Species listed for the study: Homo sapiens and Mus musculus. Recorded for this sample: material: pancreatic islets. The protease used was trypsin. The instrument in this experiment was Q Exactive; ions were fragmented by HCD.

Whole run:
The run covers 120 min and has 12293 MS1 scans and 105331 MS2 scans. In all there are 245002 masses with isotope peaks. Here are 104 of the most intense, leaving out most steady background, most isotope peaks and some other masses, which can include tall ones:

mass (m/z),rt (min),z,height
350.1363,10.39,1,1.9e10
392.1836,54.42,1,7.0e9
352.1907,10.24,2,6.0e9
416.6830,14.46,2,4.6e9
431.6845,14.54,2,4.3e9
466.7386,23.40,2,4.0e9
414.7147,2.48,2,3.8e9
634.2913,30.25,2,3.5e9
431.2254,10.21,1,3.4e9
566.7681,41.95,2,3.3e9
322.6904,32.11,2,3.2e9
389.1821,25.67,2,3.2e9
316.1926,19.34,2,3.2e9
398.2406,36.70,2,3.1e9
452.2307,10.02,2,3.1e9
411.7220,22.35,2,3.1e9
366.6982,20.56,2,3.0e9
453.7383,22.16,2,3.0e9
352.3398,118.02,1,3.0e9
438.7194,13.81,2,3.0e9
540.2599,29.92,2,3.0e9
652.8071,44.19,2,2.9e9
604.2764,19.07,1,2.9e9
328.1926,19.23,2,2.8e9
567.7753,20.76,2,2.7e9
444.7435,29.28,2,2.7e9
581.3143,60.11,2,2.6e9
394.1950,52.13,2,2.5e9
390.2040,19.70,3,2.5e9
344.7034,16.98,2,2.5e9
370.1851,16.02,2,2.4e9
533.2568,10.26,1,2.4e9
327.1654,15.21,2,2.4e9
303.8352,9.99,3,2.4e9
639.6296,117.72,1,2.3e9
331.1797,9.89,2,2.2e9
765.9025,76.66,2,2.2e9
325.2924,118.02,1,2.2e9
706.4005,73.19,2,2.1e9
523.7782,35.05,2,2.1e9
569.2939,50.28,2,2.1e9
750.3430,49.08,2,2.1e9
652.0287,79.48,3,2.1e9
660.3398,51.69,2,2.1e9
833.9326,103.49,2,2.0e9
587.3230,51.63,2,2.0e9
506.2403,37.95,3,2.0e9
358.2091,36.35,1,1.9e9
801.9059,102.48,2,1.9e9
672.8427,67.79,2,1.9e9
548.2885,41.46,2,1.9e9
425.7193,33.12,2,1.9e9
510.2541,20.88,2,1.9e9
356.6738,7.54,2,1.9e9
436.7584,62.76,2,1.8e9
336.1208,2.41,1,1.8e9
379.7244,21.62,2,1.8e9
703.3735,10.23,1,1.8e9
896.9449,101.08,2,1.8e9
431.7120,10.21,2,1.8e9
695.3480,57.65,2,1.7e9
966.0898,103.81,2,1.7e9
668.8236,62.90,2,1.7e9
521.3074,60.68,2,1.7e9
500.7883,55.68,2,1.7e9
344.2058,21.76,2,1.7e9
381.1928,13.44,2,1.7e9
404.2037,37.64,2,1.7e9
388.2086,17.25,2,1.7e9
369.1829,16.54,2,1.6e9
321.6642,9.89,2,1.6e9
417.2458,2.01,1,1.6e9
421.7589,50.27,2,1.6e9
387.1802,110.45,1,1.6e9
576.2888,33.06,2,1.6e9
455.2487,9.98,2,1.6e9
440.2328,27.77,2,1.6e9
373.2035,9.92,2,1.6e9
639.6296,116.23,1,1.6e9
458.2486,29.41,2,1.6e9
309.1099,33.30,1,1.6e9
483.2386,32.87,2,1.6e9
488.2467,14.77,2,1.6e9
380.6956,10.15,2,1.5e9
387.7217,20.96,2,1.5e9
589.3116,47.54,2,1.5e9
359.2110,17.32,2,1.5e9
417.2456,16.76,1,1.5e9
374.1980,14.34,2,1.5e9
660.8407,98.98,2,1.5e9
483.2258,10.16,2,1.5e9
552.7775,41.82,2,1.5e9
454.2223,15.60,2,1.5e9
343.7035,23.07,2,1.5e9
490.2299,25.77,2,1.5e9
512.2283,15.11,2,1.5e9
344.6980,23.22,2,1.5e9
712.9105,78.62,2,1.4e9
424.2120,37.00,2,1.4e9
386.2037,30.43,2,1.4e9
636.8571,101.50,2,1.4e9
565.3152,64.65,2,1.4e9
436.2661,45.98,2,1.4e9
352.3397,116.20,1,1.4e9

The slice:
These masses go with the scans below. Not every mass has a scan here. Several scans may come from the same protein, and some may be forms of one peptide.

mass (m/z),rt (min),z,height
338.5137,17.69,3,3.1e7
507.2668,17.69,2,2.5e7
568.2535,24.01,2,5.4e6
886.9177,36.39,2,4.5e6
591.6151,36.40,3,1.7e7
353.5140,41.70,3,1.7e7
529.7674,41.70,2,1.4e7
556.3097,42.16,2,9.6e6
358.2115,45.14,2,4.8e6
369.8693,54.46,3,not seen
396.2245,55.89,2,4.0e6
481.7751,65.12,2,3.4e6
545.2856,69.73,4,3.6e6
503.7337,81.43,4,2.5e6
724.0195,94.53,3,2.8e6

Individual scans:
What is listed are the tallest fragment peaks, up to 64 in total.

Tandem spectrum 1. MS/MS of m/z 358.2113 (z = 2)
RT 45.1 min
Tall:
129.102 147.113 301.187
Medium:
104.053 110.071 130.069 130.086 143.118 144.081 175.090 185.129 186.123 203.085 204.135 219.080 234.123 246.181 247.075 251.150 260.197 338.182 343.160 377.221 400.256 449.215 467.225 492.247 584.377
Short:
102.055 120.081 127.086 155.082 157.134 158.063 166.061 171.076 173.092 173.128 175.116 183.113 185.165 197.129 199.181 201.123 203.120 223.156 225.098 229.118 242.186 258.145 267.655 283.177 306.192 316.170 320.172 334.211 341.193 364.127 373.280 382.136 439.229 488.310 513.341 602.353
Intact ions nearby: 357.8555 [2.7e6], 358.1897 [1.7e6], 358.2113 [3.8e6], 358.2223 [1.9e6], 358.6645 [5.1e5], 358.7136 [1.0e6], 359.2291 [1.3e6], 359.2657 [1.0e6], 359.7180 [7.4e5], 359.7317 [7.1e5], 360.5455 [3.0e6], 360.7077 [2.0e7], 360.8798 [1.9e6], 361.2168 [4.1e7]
Sequence: MALVPGK
How sure: 99%
Peaks accounted for: [(301.187, "y3"), (147.113, "y1"), (129.102, "y1-H2O"), (104.053, "Imm-M"), (175.090, "a2"), (130.086, "y1-NH3"), (203.085, "b2"), (204.135, "y2"), (400.256, "y4"), (584.377, "y6"), (186.123, "y2-H2O"), (185.129, "int. AL"), (316.170, "b3"), (283.177, "y3-H2O"), (197.129, "int. VP"), (513.341, "y5"), (157.134, "int. AL-CO"), (127.086, "int. PG-CO"), (155.082, "int. PG")]
Further peaks fit a co-eluting peptide: LHSELDMVK, 3+, precursor 357.86. Ions: y2 246.181, b2 251.150, b3 338.182, y3 377.221, b4 467.225, y4 492.247

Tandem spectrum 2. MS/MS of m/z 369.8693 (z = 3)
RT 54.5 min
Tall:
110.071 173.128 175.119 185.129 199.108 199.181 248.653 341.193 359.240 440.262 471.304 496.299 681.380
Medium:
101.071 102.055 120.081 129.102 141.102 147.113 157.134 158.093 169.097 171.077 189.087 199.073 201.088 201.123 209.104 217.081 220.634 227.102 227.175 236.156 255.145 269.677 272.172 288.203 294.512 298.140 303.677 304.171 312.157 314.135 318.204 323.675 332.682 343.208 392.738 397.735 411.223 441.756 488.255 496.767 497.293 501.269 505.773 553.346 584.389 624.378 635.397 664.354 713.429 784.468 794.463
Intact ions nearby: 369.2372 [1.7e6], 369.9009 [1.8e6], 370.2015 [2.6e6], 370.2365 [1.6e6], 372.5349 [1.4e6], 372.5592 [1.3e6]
Sequence: DTPLHVAAQR
How sure: 85%
Competing matches: another sequence or form, 15%
Peaks accounted for: [(175.119, "y1"), (681.380, "y6"), (110.071, "Imm-H"), (341.193, "y6^2+"), (664.354, "y6-NH3"), (397.735, "y7^2+"), (199.073, "b2-H2O"), (217.081, "b2"), (314.135, "b3"), (794.463, "y7"), (158.093, "y1-NH3"), (189.087, "a2"), (101.071, "Imm-Q"), (332.682, "y6-NH3^2+")]

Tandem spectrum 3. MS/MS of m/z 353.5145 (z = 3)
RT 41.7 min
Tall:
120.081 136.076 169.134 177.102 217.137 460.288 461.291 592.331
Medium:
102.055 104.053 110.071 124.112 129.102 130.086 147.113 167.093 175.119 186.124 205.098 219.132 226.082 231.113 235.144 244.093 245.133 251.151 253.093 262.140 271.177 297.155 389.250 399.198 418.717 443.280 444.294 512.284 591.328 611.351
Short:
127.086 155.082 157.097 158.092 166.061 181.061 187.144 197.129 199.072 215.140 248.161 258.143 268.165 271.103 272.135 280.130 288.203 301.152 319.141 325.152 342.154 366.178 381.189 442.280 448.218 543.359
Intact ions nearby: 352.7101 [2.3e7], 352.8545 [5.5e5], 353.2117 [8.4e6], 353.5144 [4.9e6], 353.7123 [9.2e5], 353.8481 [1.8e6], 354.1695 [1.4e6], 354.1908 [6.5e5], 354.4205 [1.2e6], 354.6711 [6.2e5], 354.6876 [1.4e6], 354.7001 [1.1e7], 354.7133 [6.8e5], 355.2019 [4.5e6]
Sequence: GFENVIHDK
How sure: 99%
Peaks accounted for: [(120.081, "Imm-F"), (177.102, "a2"), (399.198, "y3"), (110.071, "Imm-H"), (147.113, "y1"), (262.140, "y2"), (129.102, "y1-H2O"), (512.284, "y4"), (130.086, "y1-NH3"), (102.055, "Imm-E"), (418.717, "y7-H2O^2+"), (205.098, "b2"), (611.351, "y5"), (366.178, "int. IHD"), (381.189, "y3-H2O")]

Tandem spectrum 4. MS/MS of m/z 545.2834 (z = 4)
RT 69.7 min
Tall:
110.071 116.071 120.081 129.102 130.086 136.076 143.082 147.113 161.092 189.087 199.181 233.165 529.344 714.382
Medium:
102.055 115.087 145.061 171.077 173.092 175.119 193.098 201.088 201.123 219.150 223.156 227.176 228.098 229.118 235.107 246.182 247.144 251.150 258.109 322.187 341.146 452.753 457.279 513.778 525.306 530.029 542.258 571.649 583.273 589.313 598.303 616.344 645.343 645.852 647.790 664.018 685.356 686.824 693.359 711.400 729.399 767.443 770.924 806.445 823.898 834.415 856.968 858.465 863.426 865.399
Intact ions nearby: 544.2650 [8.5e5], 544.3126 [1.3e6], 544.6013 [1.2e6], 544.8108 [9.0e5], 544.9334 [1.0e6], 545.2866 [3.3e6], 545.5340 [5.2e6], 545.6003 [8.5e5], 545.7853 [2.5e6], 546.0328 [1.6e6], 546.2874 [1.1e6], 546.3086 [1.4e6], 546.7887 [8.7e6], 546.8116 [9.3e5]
Sequence: TSGGYTALHLAAMHGHVEVVK
How sure: 99%
Peaks accounted for: [(161.092, "a2"), (136.076, "Imm-Y"), (147.113, "y1"), (110.071, "Imm-H"), (189.087, "b2"), (143.082, "int. AA"), (129.102, "y1-H2O"), (130.086, "y1-NH3"), (714.382, "y13^2+"), (251.150, "int. LH"), (664.018, "y19^3+"), (201.123, "int. VE-CO"), (645.852, "y12^2+"), (767.443, "y7"), (856.968, "y16^2+"), (246.182, "y2"), (115.087, "int. AA-CO"), (806.445, "y15^2+"), (102.055, "Imm-E"), (571.649, "y16^3+"), (145.061, "int. SG"), (770.924, "y14^2+"), (223.156, "int. LH-CO"), (171.077, "b2-H2O"), (589.313, "y11^2+"), (452.753, "y8^2+"), (228.098, "b3-H2O"), (229.118, "int. VE"), (173.092, "int. TA"), (322.187, "int. ALH")]

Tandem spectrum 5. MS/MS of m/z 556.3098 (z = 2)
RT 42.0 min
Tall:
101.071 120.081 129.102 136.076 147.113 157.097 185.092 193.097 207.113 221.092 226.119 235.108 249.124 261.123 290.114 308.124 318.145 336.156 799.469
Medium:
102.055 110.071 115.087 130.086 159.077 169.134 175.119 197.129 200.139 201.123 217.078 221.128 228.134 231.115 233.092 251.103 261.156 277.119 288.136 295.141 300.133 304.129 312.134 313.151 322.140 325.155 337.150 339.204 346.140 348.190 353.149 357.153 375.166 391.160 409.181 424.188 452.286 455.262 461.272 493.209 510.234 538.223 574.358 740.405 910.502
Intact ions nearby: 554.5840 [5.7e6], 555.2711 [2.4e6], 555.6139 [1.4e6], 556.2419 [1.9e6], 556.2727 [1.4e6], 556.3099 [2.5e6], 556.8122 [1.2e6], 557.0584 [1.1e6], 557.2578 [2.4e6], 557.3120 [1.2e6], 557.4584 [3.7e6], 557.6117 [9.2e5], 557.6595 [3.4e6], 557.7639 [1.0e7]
Sequence: SPQPQLLSNK
How sure: 99%
Peaks accounted for: [(799.469, "y7"), (101.071, "Imm-Q"), (129.102, "y1-H2O"), (157.097, "a2"), (185.092, "b2"), (147.113, "y1"), (348.190, "y3"), (130.086, "y1-NH3"), (313.151, "b3"), (455.262, "y8-H2O^2+"), (461.272, "y4"), (910.502, "y8-NH3"), (574.358, "y5"), (295.141, "b3-H2O"), (261.156, "y2")]

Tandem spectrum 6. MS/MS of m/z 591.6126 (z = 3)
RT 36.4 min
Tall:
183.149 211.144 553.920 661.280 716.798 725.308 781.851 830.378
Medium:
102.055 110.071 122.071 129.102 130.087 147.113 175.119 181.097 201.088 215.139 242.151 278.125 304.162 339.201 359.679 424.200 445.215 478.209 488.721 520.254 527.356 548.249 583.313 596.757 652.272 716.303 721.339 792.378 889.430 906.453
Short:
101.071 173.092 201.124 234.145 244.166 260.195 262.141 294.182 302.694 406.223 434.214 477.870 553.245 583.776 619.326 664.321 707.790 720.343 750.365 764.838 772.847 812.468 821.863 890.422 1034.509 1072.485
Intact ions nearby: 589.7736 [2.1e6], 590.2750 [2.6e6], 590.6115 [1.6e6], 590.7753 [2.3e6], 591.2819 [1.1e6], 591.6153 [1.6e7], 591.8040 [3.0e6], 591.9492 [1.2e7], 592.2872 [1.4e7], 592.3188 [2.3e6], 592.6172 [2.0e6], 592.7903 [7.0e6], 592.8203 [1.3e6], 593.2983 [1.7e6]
Sequence: LPLQESEEEEREER
How sure: 99%
Peaks accounted for: [(781.851, "y12^2+"), (725.308, "y11^2+"), (553.920, "y13^3+"), (183.149, "a2"), (830.378, "y13^2+"), (661.280, "y10^2+"), (716.798, "y11-NH3^2+"), (211.144, "b2"), (596.757, "y9^2+"), (304.162, "y2"), (716.303, "y11-H2O^2+"), (175.119, "y1"), (359.679, "y5^2+"), (339.201, "int. PLQ"), (652.272, "y10-H2O^2+"), (488.721, "y7^2+"), (102.055, "Imm-E"), (424.200, "y6^2+"), (242.151, "int. LQ"), (553.245, "y8^2+"), (101.071, "Imm-Q"), (772.847, "y12-H2O^2+"), (821.863, "y13-NH3^2+")]

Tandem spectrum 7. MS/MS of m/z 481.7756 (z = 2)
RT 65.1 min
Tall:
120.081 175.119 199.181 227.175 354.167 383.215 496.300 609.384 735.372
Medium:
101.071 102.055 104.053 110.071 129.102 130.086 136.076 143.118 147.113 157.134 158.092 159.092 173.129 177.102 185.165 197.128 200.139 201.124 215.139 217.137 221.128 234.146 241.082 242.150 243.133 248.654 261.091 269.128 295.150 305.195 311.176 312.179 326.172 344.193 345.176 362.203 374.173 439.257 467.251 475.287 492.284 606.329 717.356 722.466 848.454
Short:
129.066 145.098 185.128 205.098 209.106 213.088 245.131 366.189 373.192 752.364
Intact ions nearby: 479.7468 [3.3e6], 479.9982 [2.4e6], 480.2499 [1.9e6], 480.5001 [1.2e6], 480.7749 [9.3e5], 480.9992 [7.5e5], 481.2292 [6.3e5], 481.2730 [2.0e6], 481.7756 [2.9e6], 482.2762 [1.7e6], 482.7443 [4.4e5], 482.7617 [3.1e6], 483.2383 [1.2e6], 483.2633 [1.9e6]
Sequence: (pyro)-QEILLAHR
How sure: 95%
Peaks accounted for: [(199.181, "int. IL-CO"), (496.300, "y4"), (383.215, "y3"), (609.384, "y5"), (175.119, "y1"), (354.167, "b3"), (227.175, "int. IL"), (110.071, "Imm-H"), (312.179, "y2"), (326.172, "a3"), (467.251, "b4"), (215.139, "int. EI-CO"), (305.195, "y5^2+"), (157.134, "int. LA-CO"), (243.133, "int. EI"), (101.071, "Imm-Q"), (102.055, "Imm-E"), (248.654, "y4^2+"), (439.257, "a4"), (241.082, "b2"), (295.150, "y2-NH3"), (158.092, "y1-NH3"), (722.466, "y6"), (366.189, "y3-NH3"), (185.128, "int. LA"), (213.088, "a2")]

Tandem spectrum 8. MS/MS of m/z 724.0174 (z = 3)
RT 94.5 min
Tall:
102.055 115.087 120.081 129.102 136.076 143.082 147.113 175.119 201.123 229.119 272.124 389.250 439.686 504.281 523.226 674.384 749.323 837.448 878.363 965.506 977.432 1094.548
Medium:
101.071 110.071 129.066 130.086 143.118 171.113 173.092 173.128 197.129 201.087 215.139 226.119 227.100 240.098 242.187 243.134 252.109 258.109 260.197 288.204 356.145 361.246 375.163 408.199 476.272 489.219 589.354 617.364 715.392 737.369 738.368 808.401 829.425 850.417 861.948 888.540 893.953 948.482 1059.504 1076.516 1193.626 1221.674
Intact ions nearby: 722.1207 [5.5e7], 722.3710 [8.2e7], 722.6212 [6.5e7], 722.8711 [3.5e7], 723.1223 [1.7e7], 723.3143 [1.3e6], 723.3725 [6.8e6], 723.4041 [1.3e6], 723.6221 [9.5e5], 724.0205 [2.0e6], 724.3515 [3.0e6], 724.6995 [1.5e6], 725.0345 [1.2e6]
Sequence: HNGVDPEEVVEQYGIDTIR
How sure: 99%
Peaks accounted for: [(674.384, "y6"), (878.363, "b8"), (837.448, "y7"), (523.226, "b5"), (977.432, "b9"), (1094.548, "y9"), (102.055, "Imm-E"), (136.076, "Imm-Y"), (272.124, "int. GVD"), (389.250, "y3"), (504.281, "y4"), (965.506, "y8"), (749.323, "b7"), (439.686, "b8^2+"), (229.119, "int. EV"), (201.123, "int. EV-CO"), (175.119, "y1"), (489.219, "b9^2+"), (240.098, "int. EQ-H2O"), (215.139, "int. TI"), (1193.626, "y10"), (143.118, "int. GI-CO"), (356.145, "int. PEE"), (101.071, "Imm-Q"), (948.482, "y8-NH3"), (197.129, "int. TI-H2O"), (110.071, "Imm-H"), (258.109, "int. EQ"), (171.113, "int. GI"), (617.364, "y5"), (375.163, "b7^2+"), (252.109, "b2"), (408.199, "b4"), (288.204, "y2")]

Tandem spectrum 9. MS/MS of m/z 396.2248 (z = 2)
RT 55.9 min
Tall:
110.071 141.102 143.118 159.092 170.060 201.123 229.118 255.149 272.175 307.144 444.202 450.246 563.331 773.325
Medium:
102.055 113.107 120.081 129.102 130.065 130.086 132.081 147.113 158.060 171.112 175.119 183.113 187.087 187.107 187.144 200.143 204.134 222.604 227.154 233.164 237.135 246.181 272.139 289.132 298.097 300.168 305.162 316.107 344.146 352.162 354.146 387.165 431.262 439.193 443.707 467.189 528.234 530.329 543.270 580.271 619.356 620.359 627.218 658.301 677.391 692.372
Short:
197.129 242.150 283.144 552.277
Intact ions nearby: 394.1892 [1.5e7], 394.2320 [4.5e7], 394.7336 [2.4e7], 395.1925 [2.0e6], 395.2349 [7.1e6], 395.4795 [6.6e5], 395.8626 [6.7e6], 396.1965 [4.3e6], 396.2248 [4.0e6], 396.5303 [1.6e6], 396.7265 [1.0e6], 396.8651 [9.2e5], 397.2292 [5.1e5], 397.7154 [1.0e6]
Sequence: EVIGAFR
How sure: 75%
Competing matches: another sequence or form, 25%
Peaks accounted for: [(563.331, "y5"), (201.123, "a2"), (229.118, "b2"), (450.246, "y4"), (120.081, "Imm-F"), (175.119, "y1"), (102.055, "a1"), (305.162, "y2-NH3"), (242.150, "int. IGA")]

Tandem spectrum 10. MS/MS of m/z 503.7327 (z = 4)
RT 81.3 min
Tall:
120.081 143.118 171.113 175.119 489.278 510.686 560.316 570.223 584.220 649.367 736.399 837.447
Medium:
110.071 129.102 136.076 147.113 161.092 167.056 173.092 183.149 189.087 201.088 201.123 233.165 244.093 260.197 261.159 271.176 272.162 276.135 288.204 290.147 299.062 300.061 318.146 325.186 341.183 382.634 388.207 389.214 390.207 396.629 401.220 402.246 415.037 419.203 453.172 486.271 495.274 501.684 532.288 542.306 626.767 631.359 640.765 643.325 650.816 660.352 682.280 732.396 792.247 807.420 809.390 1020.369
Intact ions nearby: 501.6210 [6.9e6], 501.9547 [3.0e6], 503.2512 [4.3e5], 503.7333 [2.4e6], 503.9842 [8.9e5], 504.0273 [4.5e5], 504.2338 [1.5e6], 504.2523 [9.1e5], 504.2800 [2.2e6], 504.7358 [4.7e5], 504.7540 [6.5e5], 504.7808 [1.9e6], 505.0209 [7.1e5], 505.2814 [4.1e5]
Sequence: DDDHN(deam)GHIDFITAASNLR
How sure: 90%
Peaks accounted for: [(510.686, "b9^2+"), (489.278, "y4"), (584.220, "b10^2+"), (120.081, "Imm-F"), (560.316, "y5"), (175.119, "y1"), (631.359, "y6"), (682.280, "b12-H2O^2+"), (402.246, "y3"), (732.396, "y7"), (110.071, "Imm-H"), (792.247, "b7"), (453.172, "b8^2+"), (288.204, "y2"), (1020.369, "b9"), (396.629, "b7^2+"), (542.306, "y5-H2O"), (640.765, "b11^2+"), (501.684, "b9-H2O^2+"), (271.176, "y2-NH3")]

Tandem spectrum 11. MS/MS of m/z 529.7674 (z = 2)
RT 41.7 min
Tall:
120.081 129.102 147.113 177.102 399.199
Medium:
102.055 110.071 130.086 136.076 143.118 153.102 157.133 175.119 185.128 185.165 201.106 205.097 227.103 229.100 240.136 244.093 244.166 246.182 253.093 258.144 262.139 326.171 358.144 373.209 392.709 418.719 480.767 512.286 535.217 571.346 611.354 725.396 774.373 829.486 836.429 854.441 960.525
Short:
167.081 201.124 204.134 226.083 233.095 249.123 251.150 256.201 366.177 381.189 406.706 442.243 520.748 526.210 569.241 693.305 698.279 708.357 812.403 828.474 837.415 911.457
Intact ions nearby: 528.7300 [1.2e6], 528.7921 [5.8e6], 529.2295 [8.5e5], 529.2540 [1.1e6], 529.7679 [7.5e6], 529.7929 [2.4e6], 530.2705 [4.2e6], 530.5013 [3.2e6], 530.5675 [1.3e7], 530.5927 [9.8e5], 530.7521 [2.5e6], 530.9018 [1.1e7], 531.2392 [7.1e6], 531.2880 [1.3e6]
The same neutral mass as scan 3, at another charge and at about the same time. The peaks in common include that scan's b2, y1, y2, y3, y4 and y5.
Sequence: GFENVIHDK
How sure: 99%
Peaks accounted for: [(177.102, "a2"), (120.081, "Imm-F"), (147.113, "y1"), (399.199, "y3"), (129.102, "y1-H2O"), (205.097, "b2"), (130.086, "y1-NH3"), (512.286, "y4"), (262.139, "y2"), (725.396, "y6"), (854.441, "y7"), (110.071, "Imm-H"), (253.093, "int. HD"), (102.055, "Imm-E"), (611.354, "y5"), (418.719, "y7-H2O^2+"), (836.429, "y7-H2O"), (244.093, "int. EN"), (837.415, "y7-NH3"), (251.150, "int. IH"), (381.189, "y3-H2O"), (366.177, "int. IHD"), (226.083, "int. EN-H2O")]

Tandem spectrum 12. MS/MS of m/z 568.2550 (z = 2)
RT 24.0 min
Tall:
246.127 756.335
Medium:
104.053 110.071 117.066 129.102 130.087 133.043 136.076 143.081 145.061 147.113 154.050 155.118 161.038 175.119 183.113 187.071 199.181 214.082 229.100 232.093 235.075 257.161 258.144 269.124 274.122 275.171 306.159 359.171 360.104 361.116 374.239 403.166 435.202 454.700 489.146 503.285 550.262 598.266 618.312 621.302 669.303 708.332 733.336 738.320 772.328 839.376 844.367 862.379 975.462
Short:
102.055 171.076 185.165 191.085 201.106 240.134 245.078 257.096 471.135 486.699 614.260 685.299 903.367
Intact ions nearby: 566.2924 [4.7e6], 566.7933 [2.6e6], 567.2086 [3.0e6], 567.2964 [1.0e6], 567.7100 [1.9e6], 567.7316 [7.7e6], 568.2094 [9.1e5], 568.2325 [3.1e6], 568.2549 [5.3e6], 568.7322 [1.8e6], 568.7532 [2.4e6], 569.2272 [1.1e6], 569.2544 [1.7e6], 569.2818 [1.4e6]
Sequence: C(cam)LEDDEVQK
How sure: 90%
Peaks accounted for: [(246.127, "a2"), (862.379, "y7"), (133.043, "a1"), (274.122, "b2"), (258.144, "y2-NH3"), (275.171, "y2"), (733.336, "y6"), (147.113, "y1"), (129.102, "y1-H2O"), (257.161, "y2-H2O"), (374.239, "y3"), (618.312, "y5"), (844.367, "y7-H2O"), (360.104, "int. EDD"), (489.146, "int. EDDE"), (403.166, "b3"), (130.087, "y1-NH3"), (503.285, "y4"), (975.462, "y8"), (102.055, "Imm-E")]

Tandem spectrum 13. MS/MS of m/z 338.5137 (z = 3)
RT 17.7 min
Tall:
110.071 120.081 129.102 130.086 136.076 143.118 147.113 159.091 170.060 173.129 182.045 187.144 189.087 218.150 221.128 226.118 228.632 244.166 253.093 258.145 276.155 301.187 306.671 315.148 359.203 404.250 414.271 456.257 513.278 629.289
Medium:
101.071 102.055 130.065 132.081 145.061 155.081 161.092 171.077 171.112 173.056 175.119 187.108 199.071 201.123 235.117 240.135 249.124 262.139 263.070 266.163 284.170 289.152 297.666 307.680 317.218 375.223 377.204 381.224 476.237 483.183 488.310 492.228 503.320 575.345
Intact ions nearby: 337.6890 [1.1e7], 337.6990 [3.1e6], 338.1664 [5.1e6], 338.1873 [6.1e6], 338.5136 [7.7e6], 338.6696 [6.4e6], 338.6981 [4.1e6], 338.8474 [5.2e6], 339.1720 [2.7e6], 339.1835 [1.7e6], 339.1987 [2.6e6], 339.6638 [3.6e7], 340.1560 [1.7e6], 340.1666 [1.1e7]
Sequence: AVTIHDTEK
How sure: 99%
Peaks accounted for: [(147.113, "y1"), (129.102, "y1-H2O"), (143.118, "a2"), (130.086, "y1-NH3"), (110.071, "Imm-H"), (629.289, "y5"), (315.148, "y5^2+"), (244.166, "a3"), (258.145, "y2-H2O"), (276.155, "y2"), (171.112, "b2"), (492.228, "y4"), (377.204, "y3"), (102.055, "Imm-E"), (483.183, "int. HDTE")]

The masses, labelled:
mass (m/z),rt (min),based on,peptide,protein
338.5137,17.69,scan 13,AVTIHDTEK,UBA6
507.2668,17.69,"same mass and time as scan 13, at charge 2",AVTIHDTEK,UBA6
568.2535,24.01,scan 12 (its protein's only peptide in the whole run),C(cam)LEDDEVQK,CLDN1 (rests on one peptide)
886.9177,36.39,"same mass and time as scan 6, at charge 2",LPLQESEEEEREER,SP100
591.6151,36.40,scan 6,LPLQESEEEEREER,SP100
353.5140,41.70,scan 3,GFENVIHDK,SP100
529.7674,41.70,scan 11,GFENVIHDK,SP100
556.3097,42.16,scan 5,SPQPQLLSNK,LARS2
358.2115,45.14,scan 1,MALVPGK,LARS2
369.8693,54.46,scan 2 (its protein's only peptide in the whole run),DTPLHVAAQR,ASB18 (rests on one peptide)
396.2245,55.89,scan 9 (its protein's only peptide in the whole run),EVIGAFR (uncertain),"Or5ac17, if the peptide is right (rests on one peptide)"
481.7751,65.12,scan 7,(pyro)-QEILLAHR,CIB1
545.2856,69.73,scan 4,TSGGYTALHLAAMHGHVEVVK,SOWAHC
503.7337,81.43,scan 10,DDDHN(deam)GHIDFITAASNLR,UBA6
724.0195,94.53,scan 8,HNGVDPEEVVEQYGIDTIR,LARS2

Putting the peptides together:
- Scans 1, 5 and 8: 3 peptides of Leucine--tRNA ligase, mitochondrial (LARS2, Q15031). These scans cover residues 333-339, 645-663 and 711-720 of its 903 residues.
- Scans 3, 6 and 11: 2 peptides of Nuclear autoantigen Sp-100 (SP100, P23497). These scans cover residues 143-165 of its 879 residues.
- Scans 10 and 13: 2 peptides of Ubiquitin-like modifier-activating enzyme 6 (UBA6, A0AVT1). These scans cover residues 87-95 and 852-869 of its 1052 residues.